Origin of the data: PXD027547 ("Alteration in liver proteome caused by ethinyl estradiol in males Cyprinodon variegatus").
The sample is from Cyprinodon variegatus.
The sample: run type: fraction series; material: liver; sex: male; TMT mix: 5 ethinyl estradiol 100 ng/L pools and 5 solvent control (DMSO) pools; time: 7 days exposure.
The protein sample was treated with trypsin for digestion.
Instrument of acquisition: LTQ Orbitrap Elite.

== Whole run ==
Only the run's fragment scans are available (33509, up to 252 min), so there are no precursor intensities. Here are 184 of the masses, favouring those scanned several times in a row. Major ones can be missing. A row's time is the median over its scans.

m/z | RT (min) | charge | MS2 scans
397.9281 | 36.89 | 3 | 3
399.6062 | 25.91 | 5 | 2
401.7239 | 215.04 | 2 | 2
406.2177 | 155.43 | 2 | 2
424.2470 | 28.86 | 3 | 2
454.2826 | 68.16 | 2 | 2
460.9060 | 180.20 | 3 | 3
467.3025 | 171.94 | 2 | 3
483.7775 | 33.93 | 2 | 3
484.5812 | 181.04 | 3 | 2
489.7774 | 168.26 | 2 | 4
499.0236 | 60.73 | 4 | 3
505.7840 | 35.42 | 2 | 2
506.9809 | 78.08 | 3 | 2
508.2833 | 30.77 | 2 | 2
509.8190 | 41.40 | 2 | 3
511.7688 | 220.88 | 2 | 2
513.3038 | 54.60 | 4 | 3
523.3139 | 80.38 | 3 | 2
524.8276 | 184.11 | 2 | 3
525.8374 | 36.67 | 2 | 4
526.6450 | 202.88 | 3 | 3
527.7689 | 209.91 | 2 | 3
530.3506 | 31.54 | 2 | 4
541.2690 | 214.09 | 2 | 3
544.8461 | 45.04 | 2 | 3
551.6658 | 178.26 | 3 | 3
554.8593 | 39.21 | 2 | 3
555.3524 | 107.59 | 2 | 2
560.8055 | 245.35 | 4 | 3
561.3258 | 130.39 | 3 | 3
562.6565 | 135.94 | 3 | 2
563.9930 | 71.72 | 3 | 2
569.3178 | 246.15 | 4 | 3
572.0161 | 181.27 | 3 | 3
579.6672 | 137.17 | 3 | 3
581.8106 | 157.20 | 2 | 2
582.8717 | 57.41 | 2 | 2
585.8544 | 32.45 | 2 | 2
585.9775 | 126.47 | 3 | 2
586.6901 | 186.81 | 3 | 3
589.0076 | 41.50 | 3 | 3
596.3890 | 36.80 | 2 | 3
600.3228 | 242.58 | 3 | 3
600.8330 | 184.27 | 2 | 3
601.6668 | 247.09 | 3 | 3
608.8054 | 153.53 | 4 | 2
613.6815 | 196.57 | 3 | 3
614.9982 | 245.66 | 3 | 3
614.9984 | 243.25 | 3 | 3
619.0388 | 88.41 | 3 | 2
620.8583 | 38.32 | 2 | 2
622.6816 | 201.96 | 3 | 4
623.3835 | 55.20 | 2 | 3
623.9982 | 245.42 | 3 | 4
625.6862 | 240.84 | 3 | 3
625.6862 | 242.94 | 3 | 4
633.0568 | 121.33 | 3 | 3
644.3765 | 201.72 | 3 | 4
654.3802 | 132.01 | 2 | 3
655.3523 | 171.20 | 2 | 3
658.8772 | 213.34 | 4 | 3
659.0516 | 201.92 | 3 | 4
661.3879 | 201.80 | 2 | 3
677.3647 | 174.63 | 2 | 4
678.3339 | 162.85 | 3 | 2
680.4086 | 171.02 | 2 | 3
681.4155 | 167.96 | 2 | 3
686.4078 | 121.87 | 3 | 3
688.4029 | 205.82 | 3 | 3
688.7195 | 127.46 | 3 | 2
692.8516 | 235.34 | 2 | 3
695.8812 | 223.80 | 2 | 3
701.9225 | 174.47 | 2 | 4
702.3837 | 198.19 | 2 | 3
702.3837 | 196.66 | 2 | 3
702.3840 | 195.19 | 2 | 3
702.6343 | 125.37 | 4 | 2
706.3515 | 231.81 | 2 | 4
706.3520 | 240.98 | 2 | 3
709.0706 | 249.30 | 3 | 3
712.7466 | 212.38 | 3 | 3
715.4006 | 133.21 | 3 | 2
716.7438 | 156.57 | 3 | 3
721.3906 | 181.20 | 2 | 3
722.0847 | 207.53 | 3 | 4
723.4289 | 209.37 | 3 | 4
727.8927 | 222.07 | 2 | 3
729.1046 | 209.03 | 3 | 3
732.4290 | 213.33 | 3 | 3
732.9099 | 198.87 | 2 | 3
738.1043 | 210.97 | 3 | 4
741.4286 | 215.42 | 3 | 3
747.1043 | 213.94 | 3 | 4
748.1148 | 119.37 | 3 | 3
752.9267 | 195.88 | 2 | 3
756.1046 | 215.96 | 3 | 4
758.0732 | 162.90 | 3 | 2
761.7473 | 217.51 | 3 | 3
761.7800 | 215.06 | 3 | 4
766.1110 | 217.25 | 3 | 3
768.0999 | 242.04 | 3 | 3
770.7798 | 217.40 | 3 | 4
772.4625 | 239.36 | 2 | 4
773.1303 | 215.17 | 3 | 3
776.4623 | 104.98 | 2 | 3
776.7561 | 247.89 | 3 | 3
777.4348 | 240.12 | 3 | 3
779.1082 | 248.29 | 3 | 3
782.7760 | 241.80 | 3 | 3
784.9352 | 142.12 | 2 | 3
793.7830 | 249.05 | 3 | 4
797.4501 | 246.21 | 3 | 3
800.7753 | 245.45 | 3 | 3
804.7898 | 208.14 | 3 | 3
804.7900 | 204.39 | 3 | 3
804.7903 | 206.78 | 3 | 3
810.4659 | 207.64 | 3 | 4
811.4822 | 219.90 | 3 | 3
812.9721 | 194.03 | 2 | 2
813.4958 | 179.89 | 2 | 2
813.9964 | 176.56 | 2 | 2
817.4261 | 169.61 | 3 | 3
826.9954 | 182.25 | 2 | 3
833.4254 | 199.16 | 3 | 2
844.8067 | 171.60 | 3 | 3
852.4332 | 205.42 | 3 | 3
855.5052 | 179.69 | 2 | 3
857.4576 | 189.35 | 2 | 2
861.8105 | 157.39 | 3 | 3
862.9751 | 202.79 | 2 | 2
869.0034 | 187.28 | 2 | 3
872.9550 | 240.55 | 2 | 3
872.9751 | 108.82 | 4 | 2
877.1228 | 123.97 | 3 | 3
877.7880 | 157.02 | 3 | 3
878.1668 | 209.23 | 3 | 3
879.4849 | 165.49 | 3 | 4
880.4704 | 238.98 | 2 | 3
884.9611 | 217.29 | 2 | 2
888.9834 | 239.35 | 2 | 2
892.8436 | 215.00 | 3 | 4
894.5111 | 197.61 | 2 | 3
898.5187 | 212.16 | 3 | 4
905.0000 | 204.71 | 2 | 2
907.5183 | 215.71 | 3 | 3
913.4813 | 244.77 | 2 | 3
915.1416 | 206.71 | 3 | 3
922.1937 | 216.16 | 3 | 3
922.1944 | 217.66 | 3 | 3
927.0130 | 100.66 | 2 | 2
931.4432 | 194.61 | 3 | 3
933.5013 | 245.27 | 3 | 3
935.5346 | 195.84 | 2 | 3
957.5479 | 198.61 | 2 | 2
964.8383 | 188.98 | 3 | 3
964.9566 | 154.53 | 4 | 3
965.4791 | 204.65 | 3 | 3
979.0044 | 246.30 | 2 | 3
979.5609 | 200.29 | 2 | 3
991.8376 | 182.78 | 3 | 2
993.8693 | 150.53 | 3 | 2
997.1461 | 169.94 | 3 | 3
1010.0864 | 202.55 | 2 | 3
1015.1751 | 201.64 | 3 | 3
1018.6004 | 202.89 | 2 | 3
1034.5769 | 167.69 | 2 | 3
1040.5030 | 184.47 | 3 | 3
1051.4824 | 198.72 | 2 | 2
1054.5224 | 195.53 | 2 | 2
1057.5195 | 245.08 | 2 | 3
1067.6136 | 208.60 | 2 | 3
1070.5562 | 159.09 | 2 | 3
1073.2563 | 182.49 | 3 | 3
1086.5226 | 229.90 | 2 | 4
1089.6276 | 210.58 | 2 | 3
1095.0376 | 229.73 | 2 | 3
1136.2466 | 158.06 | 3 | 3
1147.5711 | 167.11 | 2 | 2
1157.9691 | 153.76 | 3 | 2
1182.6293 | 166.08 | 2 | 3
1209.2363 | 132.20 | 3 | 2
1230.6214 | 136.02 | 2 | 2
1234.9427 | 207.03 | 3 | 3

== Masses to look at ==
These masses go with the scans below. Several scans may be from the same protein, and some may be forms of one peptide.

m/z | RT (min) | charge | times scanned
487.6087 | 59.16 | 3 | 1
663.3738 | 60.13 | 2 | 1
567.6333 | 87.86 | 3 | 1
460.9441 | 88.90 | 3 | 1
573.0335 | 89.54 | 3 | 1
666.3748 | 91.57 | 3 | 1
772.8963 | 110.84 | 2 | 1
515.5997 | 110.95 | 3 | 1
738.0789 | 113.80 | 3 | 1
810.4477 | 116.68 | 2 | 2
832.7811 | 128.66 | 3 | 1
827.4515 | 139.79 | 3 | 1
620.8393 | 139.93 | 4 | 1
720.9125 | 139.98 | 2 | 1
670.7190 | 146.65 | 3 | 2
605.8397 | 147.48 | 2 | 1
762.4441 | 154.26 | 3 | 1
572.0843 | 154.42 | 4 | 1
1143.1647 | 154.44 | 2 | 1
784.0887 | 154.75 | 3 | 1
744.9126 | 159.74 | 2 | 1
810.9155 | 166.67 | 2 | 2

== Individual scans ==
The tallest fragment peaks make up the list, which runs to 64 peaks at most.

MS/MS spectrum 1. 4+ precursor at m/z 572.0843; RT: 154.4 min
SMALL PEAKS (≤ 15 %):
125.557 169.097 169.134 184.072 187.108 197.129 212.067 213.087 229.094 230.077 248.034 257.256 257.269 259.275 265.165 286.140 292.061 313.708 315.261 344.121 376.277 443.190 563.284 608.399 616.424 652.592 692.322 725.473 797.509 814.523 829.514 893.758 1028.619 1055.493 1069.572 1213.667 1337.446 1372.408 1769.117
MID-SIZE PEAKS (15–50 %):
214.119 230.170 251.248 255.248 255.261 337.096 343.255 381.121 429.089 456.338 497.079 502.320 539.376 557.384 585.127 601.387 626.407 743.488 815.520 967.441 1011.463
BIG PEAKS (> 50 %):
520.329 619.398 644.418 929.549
Sequence: (tmt)-LITSVADVVNNDPVVGSK(tmt) [secure]
Fragment matches: 520.33 is y3+; 644.42 is b4+; 619.40 is y4+; 929.55 is b7+; 626.41 is b4-H2O+; 601.39 is y4-H2O+; 743.49 is b5+; 343.26 is b1+; 456.34 is b2+; 230.17 is whole tag; 557.38 is b3+; 815.52 is y6+; 214.12 is VN internal; 502.32 is y3-H2O+; 539.38 is b3-H2O+; 1028.62 is b8+; 169.13 is PV-CO internal; 376.28 is y1+; 797.51 is y6-H2O+; 443.19 is VNND internal; 344.12 is NND internal; 197.13 is PV internal; 187.11 is SV internal; 814.52 is b6+; 315.26 is a1+; 229.09 is NN internal; 616.42 is a4+; 230.08 is ND internal; 725.47 is b5-H2O+; 213.09 is DP internal; 286.14 is VAD internal; 169.10 is SV-H2O internal

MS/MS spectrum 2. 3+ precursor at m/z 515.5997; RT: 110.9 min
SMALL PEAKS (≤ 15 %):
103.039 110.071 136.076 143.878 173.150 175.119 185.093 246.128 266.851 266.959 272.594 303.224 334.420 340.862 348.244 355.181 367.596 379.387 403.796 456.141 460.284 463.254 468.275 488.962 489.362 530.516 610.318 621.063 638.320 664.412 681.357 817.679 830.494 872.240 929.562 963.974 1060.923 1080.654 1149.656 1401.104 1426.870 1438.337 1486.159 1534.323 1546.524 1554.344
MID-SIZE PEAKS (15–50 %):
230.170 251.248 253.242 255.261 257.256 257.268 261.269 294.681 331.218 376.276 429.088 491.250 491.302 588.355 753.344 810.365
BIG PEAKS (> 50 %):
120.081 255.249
Sequence: (tmt)-TC(cam)FDGFPDK(tmt) [secure]
Fragment matches: 120.08 is imm(F); 588.36 is y3+; 491.30 is y2+; 753.34 is b4+; 376.28 is y1+; 230.17 is whole tag; 810.37 is b5+; 491.25 is b2+; 331.22 is b1+; 294.68 is y3++; 610.32 is a3+; 463.25 is a2+; 638.32 is b3+; 303.22 is a1+

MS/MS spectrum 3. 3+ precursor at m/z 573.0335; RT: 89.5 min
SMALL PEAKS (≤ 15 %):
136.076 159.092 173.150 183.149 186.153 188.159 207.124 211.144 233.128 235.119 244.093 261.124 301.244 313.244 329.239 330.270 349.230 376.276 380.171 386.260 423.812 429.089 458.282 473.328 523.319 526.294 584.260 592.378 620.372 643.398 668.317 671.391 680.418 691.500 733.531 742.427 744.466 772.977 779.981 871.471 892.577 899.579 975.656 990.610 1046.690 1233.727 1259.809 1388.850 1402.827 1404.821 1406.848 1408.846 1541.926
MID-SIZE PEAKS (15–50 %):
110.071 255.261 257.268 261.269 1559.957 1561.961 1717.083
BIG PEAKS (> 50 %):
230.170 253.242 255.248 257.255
Sequence: (tmt)-VENVAELK(tmt)K(tmt) [probable]
Fragment matches: 230.17 is whole tag; 1717.08 is parent+; 376.28 is y1+; 1388.85 is y8+; 301.24 is a1+; 871.47 is b6+; 1046.69 is y5+; 671.39 is b4+; 458.28 is b2+; 329.24 is b1+; 742.43 is b5+; 643.40 is a4+; 1259.81 is y7+; 423.81 is y3++; 975.66 is y4+; 733.53 is y2+

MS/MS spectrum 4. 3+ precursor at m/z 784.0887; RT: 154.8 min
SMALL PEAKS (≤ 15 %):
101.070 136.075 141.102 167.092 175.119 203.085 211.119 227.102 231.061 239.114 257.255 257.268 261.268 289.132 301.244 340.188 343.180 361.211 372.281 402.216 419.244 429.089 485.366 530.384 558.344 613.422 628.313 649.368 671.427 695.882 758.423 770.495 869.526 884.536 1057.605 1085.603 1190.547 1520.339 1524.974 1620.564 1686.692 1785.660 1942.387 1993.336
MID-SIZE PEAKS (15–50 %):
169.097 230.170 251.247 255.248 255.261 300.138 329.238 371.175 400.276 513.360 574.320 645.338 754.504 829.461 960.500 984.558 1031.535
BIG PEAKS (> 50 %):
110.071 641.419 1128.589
Sequence: (tmt)-VAIQLN(deam)DTHPAMAIPELMR [secure]
Fragment matches: 1128.59 is y10+; 110.07 is imm(H); 641.42 is b4+; 513.36 is b3+; 400.28 is b2+; 645.34 is y5+; 984.56 is b7+; 230.17 is whole tag; 371.18 is PAMA internal; 1031.54 is y9+; 329.24 is b1+; 300.14 is PAM internal; 169.10 is PA internal; 960.50 is y8+; 829.46 is y7+; 754.50 is b5+; 175.12 is y1+; 227.10 is PE internal; 869.53 is b6+; 758.42 is y6+; 340.19 is IPE internal; 1085.60 is b8+; 301.24 is a1+; 485.37 is a3+; 419.24 is y3+; 628.31 is y5-NH3+; 239.11 is TH internal; 613.42 is a4+; 211.12 is TH-CO internal; 141.10 is PA-CO internal; 695.88 is b11++; 372.28 is a2+; 1057.61 is a8+; 203.09 is AM internal; 402.22 is y3-NH3+; 231.06 is N(deam)D internal; 101.07 is imm(Q); 289.13 is y2-NH3+

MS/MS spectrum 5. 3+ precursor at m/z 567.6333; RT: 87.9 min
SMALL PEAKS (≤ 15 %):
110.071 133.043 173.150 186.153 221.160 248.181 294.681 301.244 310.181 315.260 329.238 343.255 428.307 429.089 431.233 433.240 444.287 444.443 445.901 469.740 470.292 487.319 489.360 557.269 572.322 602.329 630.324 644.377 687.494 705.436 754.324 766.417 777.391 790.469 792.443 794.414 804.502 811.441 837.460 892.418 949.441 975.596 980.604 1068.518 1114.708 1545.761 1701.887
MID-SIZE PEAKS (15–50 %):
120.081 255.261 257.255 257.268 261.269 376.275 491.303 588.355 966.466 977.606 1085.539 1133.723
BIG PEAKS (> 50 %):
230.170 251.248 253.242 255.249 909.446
Against scan 2, the neutral mass is about 156.10 Da heavier. Shared peaks include that scan's y1+, y2+, y3+ and y3++. Shifted by that mass: scan 2's b1+ to 487.32 (b2+ here), b3+ to 794.41 (b4+ here), b4+ to 909.45 (b5+ here), b5+ to 966.47 (b6+ here).
Sequence: (tmt)-RTC(cam)FDGFPDK(tmt) [secure]
Fragment matches: 909.45 is b5+; 230.17 is whole tag; 120.08 is imm(F); 376.28 is y1+; 588.36 is y3+; 966.47 is b6+; 491.30 is y2+; 630.32 is b3-NH3+; 766.42 is a4+; 949.44 is b6-NH3+; 294.68 is y3++; 892.42 is b5-NH3+; 470.29 is b2-NH3+; 487.32 is b2+; 792.44 is y5+; 133.04 is imm(C(cam)); 557.27 is b7++; 794.41 is b4+; 777.39 is b4-NH3+

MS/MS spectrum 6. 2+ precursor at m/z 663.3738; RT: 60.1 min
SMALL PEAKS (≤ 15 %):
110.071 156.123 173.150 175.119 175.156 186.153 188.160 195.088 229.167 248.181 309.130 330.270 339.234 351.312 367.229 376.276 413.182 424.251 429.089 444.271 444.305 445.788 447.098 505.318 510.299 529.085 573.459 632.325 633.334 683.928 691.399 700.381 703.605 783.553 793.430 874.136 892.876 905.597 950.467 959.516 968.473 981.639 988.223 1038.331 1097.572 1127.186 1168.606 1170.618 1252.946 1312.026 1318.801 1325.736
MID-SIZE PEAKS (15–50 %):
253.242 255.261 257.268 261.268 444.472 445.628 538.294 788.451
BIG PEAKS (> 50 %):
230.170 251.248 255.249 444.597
Sequence: (tmt)-HGNPWEK(tmt) [secure]
Fragment matches: 230.17 is whole tag; 788.45 is y4+; 538.29 is b3+; 1325.74 is parent+; 376.28 is y1+; 367.23 is b1+; 959.52 is y6+; 339.23 is a1+; 505.32 is y2+; 424.25 is b2+; 510.30 is a3+; 691.40 is y3+; 110.07 is imm(H); 950.47 is b6+

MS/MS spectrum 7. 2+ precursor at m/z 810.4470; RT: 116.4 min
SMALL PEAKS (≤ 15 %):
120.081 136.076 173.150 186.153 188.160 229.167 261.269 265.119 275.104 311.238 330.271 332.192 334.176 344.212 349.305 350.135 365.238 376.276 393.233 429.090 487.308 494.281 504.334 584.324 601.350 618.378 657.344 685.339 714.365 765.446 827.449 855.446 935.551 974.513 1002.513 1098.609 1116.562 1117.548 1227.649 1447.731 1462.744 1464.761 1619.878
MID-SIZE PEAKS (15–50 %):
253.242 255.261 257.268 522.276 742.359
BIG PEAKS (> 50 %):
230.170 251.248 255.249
Sequence: (tmt)-YEYGIFNQK(tmt) [secure]
Fragment matches: 230.17 is whole tag; 742.36 is b4+; 522.28 is b2+; 393.23 is b1+; 365.24 is a1+; 376.28 is y1+; 855.45 is b5+; 494.28 is a2+; 827.45 is a5+; 685.34 is b3+; 765.45 is y4+; 618.38 is y3+; 1619.88 is parent+; 1002.51 is b6+; 504.33 is y2+; 657.34 is a3+; 935.55 is y6+; 136.08 is imm(Y); 1098.61 is y7+; 120.08 is imm(F); 1116.56 is b7+; 350.14 is EYG internal; 974.51 is a6+; 714.37 is a4+; 601.35 is y3-NH3+; 487.31 is y2-NH3+; 1227.65 is y8+; 334.18 is YGI internal

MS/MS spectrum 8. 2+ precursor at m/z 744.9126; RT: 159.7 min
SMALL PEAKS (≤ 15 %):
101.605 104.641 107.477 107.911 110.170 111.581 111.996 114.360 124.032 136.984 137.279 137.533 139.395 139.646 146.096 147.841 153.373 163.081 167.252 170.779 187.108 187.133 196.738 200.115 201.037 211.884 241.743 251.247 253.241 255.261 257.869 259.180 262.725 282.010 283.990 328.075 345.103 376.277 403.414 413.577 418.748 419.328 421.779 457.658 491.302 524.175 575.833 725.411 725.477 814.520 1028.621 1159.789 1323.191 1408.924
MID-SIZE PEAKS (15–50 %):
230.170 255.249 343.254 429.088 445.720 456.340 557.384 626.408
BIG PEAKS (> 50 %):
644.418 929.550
Compared with scan 1, this peptide measures about 796.50 Da lighter. Shared peaks include that scan's b1+, b2+, b3+, b4+, b6+, b7+ and b8+.
Sequence: (tmt)-LITSVADVVNND [secure]
Fragment matches: 929.55 is b7+; 644.42 is b4+; 456.34 is b2+; 343.25 is b1+; 230.17 is whole tag; 626.41 is b4-H2O+; 557.38 is b3+; 725.48 is b5-H2O+; 1028.62 is b8+; 345.10 is y3-NH3+; 814.52 is b6+; 187.11 is SV internal

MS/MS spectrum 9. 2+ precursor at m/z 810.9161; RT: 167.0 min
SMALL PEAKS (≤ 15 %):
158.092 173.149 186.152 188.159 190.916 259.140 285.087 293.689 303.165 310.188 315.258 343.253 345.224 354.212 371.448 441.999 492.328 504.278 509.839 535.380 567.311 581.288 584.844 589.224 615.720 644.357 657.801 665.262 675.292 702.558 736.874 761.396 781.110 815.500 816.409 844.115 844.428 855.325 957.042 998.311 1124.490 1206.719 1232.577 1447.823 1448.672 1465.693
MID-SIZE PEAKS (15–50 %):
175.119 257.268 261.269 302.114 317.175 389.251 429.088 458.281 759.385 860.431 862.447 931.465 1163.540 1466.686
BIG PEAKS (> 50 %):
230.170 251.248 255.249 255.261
Sequence: (tmt)-LDWDTAWDLTR [secure]
Fragment matches: 230.17 is whole tag; 389.25 is y3+; 175.12 is y1+; 458.28 is b2+; 759.39 is b4+; 862.45 is y7+; 1163.54 is y9+; 860.43 is b5+; 931.47 is b6+; 259.14 is y2-NH3+; 315.26 is a1+; 158.09 is y1-NH3+; 343.25 is b1+; 504.28 is y4+; 1232.58 is b8+; 761.40 is y6+; 644.36 is b3+; 844.43 is y7-H2O+

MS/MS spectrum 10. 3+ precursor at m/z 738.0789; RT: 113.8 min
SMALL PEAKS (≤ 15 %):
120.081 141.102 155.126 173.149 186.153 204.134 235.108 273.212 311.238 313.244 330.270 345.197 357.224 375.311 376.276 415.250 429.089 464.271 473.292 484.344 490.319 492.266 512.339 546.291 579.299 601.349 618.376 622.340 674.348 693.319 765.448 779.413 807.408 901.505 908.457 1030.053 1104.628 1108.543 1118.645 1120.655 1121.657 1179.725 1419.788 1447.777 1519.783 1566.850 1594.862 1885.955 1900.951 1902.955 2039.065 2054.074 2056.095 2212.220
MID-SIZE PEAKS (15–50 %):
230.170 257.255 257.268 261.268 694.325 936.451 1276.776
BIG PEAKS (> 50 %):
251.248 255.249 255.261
Sequence: (tmt)-DFSDLEPGK(tmt)FQNK(tmt) [secure]
Fragment matches: 230.17 is whole tag; 694.33 is b4+; 1276.78 is y7+; 936.45 is b6+; 345.20 is b1+; 2212.22 is parent+; 376.28 is y1+; 807.41 is b5+; 490.32 is y2+; 765.45 is y4+; 618.38 is y3+; 492.27 is b2+; 908.46 is a6+; 464.27 is a2+; 1447.78 is b9+; 120.08 is imm(F); 579.30 is b3+; 1179.73 is y6+; 901.51 is PGK(tmt)FQN internal; 779.41 is a5+; 1566.85 is a10+; 1594.86 is b10+; 1419.79 is a9+; 512.34 is PGK(tmt) internal; 473.29 is y2-NH3+; 601.35 is y3-NH3+

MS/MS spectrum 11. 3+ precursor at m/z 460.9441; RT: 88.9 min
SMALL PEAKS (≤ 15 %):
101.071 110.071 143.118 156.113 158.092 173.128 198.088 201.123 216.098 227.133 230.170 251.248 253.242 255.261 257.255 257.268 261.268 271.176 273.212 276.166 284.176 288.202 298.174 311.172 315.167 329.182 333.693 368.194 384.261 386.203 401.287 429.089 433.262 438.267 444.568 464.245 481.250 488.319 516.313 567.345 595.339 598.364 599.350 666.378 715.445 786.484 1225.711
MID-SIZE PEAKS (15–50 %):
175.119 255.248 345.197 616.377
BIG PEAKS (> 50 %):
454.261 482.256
Sequence: (tmt)-DHLVGRWIR [probable]
Fragment matches: 482.26 is b2+; 345.20 is b1+; 175.12 is y1+; 595.34 is b3+; 230.17 is whole tag; 110.07 is imm(H); 298.17 is b3++; 271.18 is y2-NH3+; 158.09 is y1-NH3+; 288.20 is y2+; 464.25 is b2-H2O+; 567.35 is a3+

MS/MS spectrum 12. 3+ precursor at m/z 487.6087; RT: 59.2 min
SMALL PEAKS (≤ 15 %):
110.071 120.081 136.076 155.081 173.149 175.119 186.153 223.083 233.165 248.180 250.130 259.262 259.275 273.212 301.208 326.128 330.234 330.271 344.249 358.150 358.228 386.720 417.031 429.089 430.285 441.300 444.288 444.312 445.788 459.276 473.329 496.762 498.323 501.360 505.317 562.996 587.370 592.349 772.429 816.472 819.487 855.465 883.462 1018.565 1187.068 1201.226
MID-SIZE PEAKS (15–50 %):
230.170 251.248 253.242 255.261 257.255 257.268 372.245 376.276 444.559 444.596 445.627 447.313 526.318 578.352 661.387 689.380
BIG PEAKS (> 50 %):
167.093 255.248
Sequence: (tmt)-AAPGYH(cam)MAK(tmt) [probable]
Fragment matches: 230.17 is whole tag; 661.39 is a5+; 372.25 is b2+; 578.35 is y3+; 447.31 is y2+; 689.38 is b5+; 526.32 is b4+; 376.28 is y1+; 136.08 is imm(Y); 110.07 is imm(H); 301.21 is b1+; 883.46 is b6+; 386.72 is y4++; 344.25 is a2+; 498.32 is a4+; 441.30 is a3+; 855.47 is a6+; 273.21 is a1+; 430.29 is y2-NH3+; 496.76 is y6++; 772.43 is y4+

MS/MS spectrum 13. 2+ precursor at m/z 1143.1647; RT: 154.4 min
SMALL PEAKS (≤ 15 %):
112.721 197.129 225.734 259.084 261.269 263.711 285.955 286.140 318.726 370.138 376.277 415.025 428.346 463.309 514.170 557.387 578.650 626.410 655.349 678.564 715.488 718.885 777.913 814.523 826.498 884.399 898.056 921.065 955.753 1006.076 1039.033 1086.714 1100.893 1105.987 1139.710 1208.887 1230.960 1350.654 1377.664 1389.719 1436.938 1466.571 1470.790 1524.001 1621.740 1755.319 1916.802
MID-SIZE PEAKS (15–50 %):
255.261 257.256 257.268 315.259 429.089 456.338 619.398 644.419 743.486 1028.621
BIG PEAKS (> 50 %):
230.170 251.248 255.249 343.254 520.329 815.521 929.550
Same neutral mass as scan 1, at another charge and at about the same time. Recurring here: scan 1's b5+, b6+, b7+, b8+, y1+, y3+, y4+ and y6+.
Sequence: (tmt)-LITSVADVVNNDPVVGSK(tmt) [secure]
Fragment matches: 929.55 is b7+; 230.17 is whole tag; 815.52 is y6+; 343.25 is b1+; 520.33 is y3+; 315.26 is a1+; 644.42 is b4+; 1028.62 is b8+; 456.34 is b2+; 619.40 is y4+; 743.49 is b5+; 557.39 is b3+; 376.28 is y1+; 626.41 is b4-H2O+; 814.52 is b6+; 715.49 is a5+; 463.31 is y2+; 1470.79 is b12+; 197.13 is PV internal; 428.35 is a2+; 286.14 is VAD internal

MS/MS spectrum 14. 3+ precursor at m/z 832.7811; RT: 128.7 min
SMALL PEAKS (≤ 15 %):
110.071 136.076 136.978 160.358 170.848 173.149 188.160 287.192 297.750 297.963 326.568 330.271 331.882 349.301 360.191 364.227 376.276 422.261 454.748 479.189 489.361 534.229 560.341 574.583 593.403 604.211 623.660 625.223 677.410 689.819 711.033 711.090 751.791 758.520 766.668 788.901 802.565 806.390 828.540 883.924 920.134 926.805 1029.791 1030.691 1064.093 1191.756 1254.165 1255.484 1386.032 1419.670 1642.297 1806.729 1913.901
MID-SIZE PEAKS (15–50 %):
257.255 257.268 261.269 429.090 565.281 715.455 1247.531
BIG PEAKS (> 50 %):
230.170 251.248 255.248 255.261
Sequence: (tmt)-GYDAM(ox)SYYDK(tmt)IPELK(tmt) [secure]
Fragment matches: 230.17 is whole tag; 715.46 is y4+; 565.28 is b3+; 376.28 is y1+; 489.36 is y2+; 422.26 is a2+; 593.40 is y6++; 806.39 is b6-CH4SO+; 136.08 is imm(Y); 287.19 is b1+; 828.54 is y5+

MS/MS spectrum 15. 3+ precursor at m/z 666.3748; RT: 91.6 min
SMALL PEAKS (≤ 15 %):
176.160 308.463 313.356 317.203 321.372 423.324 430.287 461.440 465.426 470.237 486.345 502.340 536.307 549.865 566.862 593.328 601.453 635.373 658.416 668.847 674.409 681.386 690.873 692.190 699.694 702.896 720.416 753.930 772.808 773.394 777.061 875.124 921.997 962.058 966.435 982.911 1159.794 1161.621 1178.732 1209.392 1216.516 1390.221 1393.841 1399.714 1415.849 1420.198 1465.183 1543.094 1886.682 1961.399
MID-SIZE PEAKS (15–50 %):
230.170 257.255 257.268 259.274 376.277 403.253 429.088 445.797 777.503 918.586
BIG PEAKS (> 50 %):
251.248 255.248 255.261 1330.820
Sequence: (tmt)-K(tmt)MSLIEEDGC(cam)K(tmt) [probable]
Fragment matches: 230.17 is whole tag; 918.59 is b4+; 376.28 is y1+; 403.25 is b3++; 777.50 is a3+; 593.33 is y3+; 966.44 is y6+; 702.90 is b8++; 536.31 is y2+

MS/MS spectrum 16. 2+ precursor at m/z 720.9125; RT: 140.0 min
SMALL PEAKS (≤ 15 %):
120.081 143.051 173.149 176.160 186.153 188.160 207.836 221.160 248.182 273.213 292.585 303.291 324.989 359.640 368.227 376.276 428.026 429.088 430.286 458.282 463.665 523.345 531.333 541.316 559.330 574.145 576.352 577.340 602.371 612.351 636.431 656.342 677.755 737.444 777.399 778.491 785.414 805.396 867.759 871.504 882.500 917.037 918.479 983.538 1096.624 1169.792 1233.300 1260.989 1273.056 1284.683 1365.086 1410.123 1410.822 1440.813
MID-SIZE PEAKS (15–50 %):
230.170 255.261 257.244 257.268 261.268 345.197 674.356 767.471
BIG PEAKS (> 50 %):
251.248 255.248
Sequence: (tmt)-DLTN(deam)MLFK(tmt) [secure]
Fragment matches: 674.36 is b4+; 345.20 is b1+; 230.17 is whole tag; 767.47 is y4+; 805.40 is b5+; 376.28 is y1+; 523.35 is y2+; 458.28 is b2+; 1440.81 is parent+; 882.50 is y5+; 636.43 is y3+; 430.29 is a2+; 559.33 is b3+; 983.54 is y6+; 531.33 is a3+; 777.40 is a5+; 918.48 is b6+; 656.34 is b4-H2O+; 541.32 is b3-H2O+; 1096.62 is y7+; 120.08 is imm(F)

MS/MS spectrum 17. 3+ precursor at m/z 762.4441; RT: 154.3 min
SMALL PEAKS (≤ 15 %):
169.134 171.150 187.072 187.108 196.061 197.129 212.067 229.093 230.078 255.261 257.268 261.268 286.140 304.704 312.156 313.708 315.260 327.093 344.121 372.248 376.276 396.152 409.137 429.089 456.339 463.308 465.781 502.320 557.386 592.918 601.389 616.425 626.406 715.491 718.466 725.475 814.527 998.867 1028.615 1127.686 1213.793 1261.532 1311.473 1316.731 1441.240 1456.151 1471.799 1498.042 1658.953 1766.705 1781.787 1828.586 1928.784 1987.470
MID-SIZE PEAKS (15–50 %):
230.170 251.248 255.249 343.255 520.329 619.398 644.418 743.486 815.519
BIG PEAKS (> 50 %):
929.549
The same neutral mass as scan 1, in a different charge state and at about the same time. Recurring here: that scan's b5+, b6+, b7+, b8+, y1+, y3+, y4+ and y6+.
Sequence: (tmt)-LITSVADVVNNDPVVGSK(tmt) [secure]
Fragment matches: 929.55 is b7+; 520.33 is y3+; 619.40 is y4+; 644.42 is b4+; 815.52 is y6+; 230.17 is whole tag; 743.49 is b5+; 343.26 is b1+; 456.34 is b2+; 1028.62 is b8+; 626.41 is b4-H2O+; 169.13 is PV-CO internal; 376.28 is y1+; 718.47 is y5+; 557.39 is b3+; 463.31 is y2+; 725.48 is b5-H2O+; 197.13 is PV internal; 315.26 is a1+; 814.53 is b6+; 187.11 is SV internal; 715.49 is a5+; 1127.69 is b9+; 229.09 is NN internal; 344.12 is NND internal; 312.16 is DPV internal; 502.32 is y3-H2O+; 616.43 is a4+; 1471.80 is y12+; 286.14 is VAD internal; 465.78 is y7++; 230.08 is ND internal; 187.07 is AD internal; 601.39 is y4-H2O+

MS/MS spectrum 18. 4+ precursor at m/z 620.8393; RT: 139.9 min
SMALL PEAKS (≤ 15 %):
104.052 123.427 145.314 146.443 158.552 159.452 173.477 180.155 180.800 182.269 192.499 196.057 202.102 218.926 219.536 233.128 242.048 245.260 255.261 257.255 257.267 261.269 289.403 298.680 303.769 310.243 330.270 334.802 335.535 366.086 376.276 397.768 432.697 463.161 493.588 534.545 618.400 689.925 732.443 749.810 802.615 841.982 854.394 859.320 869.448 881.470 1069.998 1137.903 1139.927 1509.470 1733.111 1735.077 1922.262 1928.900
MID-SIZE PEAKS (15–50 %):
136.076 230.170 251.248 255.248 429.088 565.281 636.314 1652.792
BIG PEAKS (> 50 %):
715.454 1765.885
Compared with scan 14, this peptide measures about 15.99 Da lighter. The peaks in common include scan 14's b3+, y1+ and y4+.
Sequence: (tmt)-GYDAMSYYDK(tmt)IPELK(tmt) [secure]
Fragment matches: 1765.89 is b11+; 715.45 is y4+; 1652.79 is b10+; 230.17 is whole tag; 565.28 is b3+; 136.08 is imm(Y); 636.31 is b4+; 618.40 is y3+; 104.05 is imm(M); 376.28 is y1+; 854.39 is b6+; 732.44 is y8++

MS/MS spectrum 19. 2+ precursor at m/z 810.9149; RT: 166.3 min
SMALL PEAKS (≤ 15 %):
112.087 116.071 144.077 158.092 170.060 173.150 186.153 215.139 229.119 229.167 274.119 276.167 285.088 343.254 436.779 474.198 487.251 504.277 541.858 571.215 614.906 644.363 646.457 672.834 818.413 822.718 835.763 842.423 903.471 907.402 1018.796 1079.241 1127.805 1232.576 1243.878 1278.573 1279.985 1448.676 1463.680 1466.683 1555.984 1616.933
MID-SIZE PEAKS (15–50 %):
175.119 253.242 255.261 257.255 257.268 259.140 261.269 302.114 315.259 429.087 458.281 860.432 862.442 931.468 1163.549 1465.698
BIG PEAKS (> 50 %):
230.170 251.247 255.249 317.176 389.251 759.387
The same precursor as scan 9. Shared peaks include scan 9's b5+, b6+, b8+, y1+, y3+, y4+, y7+ and y9+.
Sequence: (tmt)-LDWDTAWDLTR [secure]
Fragment matches: 230.17 is whole tag; 389.25 is y3+; 759.39 is b4+; 175.12 is y1+; 458.28 is b2+; 862.44 is y7+; 1163.55 is y9+; 931.47 is b6+; 259.14 is y2-NH3+; 315.26 is a1+; 860.43 is b5+; 1232.58 is b8+; 1278.57 is y10+; 474.20 is WDTA internal; 903.47 is a6+; 487.25 is y4-NH3+; 343.25 is b1+; 842.42 is b5-H2O+; 276.17 is y2+; 158.09 is y1-NH3+; 112.09 is imm(R-NH3); 644.36 is b3+; 504.28 is y4+

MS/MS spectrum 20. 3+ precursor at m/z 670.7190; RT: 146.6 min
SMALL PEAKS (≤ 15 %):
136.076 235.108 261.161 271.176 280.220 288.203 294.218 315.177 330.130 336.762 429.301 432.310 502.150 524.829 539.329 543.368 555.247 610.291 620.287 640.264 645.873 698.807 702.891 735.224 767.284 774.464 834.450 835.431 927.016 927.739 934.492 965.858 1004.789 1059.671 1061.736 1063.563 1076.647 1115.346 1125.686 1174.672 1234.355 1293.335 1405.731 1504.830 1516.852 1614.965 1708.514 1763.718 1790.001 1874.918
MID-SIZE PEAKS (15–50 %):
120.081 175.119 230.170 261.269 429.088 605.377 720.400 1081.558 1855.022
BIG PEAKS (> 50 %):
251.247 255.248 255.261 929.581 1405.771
Sequence: (tmt)-K(tmt)LNDFVDDVAFIR [secure]
Fragment matches: 1405.77 is b8+; 929.58 is b4+; 605.38 is y5+; 175.12 is y1+; 230.17 is whole tag; 120.08 is imm(F); 720.40 is y6+; 1081.56 is y9+; 1076.65 is b5+; 645.87 is b7++; 934.49 is y8+; 1504.83 is b9+; 271.18 is y2-NH3+; 330.13 is VDD internal; 294.22 is b1++; 261.16 is FI internal; 1063.56 is y9-H2O+; 288.20 is y2+; 835.43 is y7+

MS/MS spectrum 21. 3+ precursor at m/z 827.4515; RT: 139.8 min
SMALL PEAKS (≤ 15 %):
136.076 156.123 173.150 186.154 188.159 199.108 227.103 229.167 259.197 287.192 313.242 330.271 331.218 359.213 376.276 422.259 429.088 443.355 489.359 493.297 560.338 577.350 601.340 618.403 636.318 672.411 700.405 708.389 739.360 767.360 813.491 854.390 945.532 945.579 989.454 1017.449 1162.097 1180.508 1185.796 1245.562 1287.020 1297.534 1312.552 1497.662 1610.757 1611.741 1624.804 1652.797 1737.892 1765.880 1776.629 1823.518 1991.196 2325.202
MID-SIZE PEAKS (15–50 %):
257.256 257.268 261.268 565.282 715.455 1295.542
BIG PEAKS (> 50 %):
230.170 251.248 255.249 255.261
Same neutral mass as scan 18, at another charge and at about the same time. Shared peaks include that scan's b3+, b4+, b6+, b10+, b11+, y1+, y3+ and y4+.
Sequence: (tmt)-GYDAMSYYDK(tmt)IPELK(tmt) [secure]
Fragment matches: 230.17 is whole tag; 715.46 is y4+; 565.28 is b3+; 1295.54 is b9+; 376.28 is y1+; 636.32 is b4+; 1652.80 is b10+; 1185.80 is y6+; 854.39 is b6+; 489.36 is y2+; 1737.89 is a11+; 767.36 is b5+; 1624.80 is a10+; 136.08 is imm(Y); 1765.88 is b11+; 287.19 is b1+; 1017.45 is b7+; 1180.51 is b8+; 618.40 is y3+; 739.36 is a5+; 989.45 is a7+; 422.26 is a2+; 259.20 is a1+
Further peaks fit a co-eluting peptide: (tmt)-ELEVLMMSNK(tmt), 2+, precursor 826.46. Ions: 577.35 is y3+; 601.34 is b3+; 700.41 is b4+; 708.39 is y4+; 813.49 is b5+

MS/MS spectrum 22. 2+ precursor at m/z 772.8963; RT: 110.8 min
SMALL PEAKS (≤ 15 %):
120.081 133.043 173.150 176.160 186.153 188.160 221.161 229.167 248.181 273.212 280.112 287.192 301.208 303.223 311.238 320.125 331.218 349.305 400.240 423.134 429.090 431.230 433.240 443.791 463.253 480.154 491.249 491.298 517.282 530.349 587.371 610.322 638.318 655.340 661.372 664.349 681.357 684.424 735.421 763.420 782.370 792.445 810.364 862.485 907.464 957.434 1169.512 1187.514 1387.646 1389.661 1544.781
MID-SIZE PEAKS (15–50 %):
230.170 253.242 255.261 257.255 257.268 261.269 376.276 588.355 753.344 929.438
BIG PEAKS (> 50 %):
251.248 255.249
The same neutral mass as scan 2, in a different charge state and at about the same time. The peaks in common include that scan's b1+, b2+, b3+, b4+, b5+, y1+, y2+ and y3+.
Sequence: (tmt)-TC(cam)FDGFPDK(tmt) [secure]
Fragment matches: 230.17 is whole tag; 588.36 is y3+; 376.28 is y1+; 753.34 is b4+; 929.44 is a6+; 810.36 is b5+; 792.45 is y5+; 331.22 is b1+; 957.43 is b6+; 491.25 is b2+; 303.22 is a1+; 1544.78 is parent+; 610.32 is a3+; 463.25 is a2+; 1169.51 is b8+; 735.42 is y4+; 120.08 is imm(F); 638.32 is b3+; 907.46 is y6+; 133.04 is imm(C(cam)); 491.30 is y2+; 320.13 is FDG internal; 423.13 is C(cam)FD internal; 782.37 is a5+; 480.15 is C(cam)FDG internal

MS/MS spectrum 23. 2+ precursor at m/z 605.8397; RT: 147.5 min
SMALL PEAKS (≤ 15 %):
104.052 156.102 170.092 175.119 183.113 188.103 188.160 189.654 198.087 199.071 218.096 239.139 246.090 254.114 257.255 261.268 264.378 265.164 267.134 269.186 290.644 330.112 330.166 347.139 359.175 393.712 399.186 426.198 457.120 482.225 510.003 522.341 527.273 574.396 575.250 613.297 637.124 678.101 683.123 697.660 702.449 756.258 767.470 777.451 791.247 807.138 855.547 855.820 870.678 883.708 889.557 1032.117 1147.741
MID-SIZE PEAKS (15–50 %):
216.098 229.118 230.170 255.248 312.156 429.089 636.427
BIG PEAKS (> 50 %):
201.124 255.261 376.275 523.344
Relative to scan 16, this peptide measures about 230.15 Da lighter. Recurring here: scan 16's y1+, y2+, y3+ and y4+. Moved by the same mass: that scan's b5+ to 575.25.
Sequence: DLTNMLFK(tmt) [secure]
Fragment matches: 201.12 is a2+; 523.34 is y2+; 376.28 is y1+; 636.43 is y3+; 216.10 is TN internal; 229.12 is b2+; 230.17 is whole tag; 312.16 is b3-H2O+; 767.47 is y4+; 330.17 is b3+; 246.09 is NM internal; 218.10 is NM-CO internal; 198.09 is TN-H2O internal; 426.20 is b4-H2O+; 347.14 is TNM internal; 188.10 is TN-CO internal; 104.05 is imm(M); 575.25 is b5+; 359.18 is NML internal

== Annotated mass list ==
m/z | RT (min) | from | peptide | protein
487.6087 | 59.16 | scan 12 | (tmt)-AAPGYH(cam)MAK(tmt) | Alpha-1,4 glucan phosphorylase (A0A3Q2CIL7)
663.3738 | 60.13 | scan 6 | (tmt)-HGNPWEK(tmt) | Alpha-1,4 glucan phosphorylase (A0A3Q2CIL7)
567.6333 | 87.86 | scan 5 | (tmt)-RTC(cam)FDGFPDK(tmt) | Alpha-1,4 glucan phosphorylase (A0A3Q2CIL7)
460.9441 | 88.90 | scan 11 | (tmt)-DHLVGRWIR | Alpha-1,4 glucan phosphorylase (A0A3Q2CIL7)
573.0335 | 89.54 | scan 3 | (tmt)-VENVAELK(tmt)K(tmt) | Alpha-1,4 glucan phosphorylase (A0A3Q2CIL7)
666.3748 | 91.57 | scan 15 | (tmt)-K(tmt)MSLIEEDGC(cam)K(tmt) | Alpha-1,4 glucan phosphorylase (A0A3Q2CIL7)
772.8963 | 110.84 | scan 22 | (tmt)-TC(cam)FDGFPDK(tmt) | Alpha-1,4 glucan phosphorylase (A0A3Q2CIL7)
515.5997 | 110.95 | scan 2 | (tmt)-TC(cam)FDGFPDK(tmt) | Alpha-1,4 glucan phosphorylase (A0A3Q2CIL7)
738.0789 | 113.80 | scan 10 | (tmt)-DFSDLEPGK(tmt)FQNK(tmt) | Alpha-1,4 glucan phosphorylase (A0A3Q2CIL7)
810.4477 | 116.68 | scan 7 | (tmt)-YEYGIFNQK(tmt) | Alpha-1,4 glucan phosphorylase (A0A3Q2CIL7)
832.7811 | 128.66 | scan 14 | (tmt)-GYDAM(ox)SYYDK(tmt)IPELK(tmt) | Alpha-1,4 glucan phosphorylase (A0A3Q2CIL7)
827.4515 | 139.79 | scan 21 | (tmt)-GYDAMSYYDK(tmt)IPELK(tmt) | Alpha-1,4 glucan phosphorylase (A0A3Q2CIL7)
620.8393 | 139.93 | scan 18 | (tmt)-GYDAMSYYDK(tmt)IPELK(tmt) | Alpha-1,4 glucan phosphorylase (A0A3Q2CIL7)
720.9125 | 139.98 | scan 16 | (tmt)-DLTN(deam)MLFK(tmt) | Alpha-1,4 glucan phosphorylase (A0A3Q2CIL7)
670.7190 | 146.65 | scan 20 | (tmt)-K(tmt)LNDFVDDVAFIR | Alpha-1,4 glucan phosphorylase (A0A3Q2CIL7)
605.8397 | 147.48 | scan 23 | DLTNMLFK(tmt) | Alpha-1,4 glucan phosphorylase (A0A3Q2CIL7)
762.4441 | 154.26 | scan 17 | (tmt)-LITSVADVVNNDPVVGSK(tmt) | Alpha-1,4 glucan phosphorylase (A0A3Q2CIL7)
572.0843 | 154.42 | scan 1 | (tmt)-LITSVADVVNNDPVVGSK(tmt) | Alpha-1,4 glucan phosphorylase (A0A3Q2CIL7)
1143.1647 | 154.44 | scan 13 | (tmt)-LITSVADVVNNDPVVGSK(tmt) | Alpha-1,4 glucan phosphorylase (A0A3Q2CIL7)
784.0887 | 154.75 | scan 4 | (tmt)-VAIQLN(deam)DTHPAMAIPELMR | Alpha-1,4 glucan phosphorylase (A0A3Q2CIL7)
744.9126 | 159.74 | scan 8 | (tmt)-LITSVADVVNND | Alpha-1,4 glucan phosphorylase (A0A3Q2CIL7)
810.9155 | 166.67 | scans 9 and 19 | (tmt)-LDWDTAWDLTR | Alpha-1,4 glucan phosphorylase (A0A3Q2CIL7)

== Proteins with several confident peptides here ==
- Scans 1, 2, 3, 4, 5, 6, 7, 8, 9, 10, 11, 12, 13, 14, 15, 16, 17, 18, 19, 20, 21, 22 and 23: 16 peptides of Alpha-1,4 glucan phosphorylase (A0A3Q2CIL7). These scans cover residues 67-75, 107-115, 207-215, 231-237, 367-395, 403-413, 471-481, 514-526, 564-576, 653-661, 666-683, 769-783 and 804-811 of its 898 residues.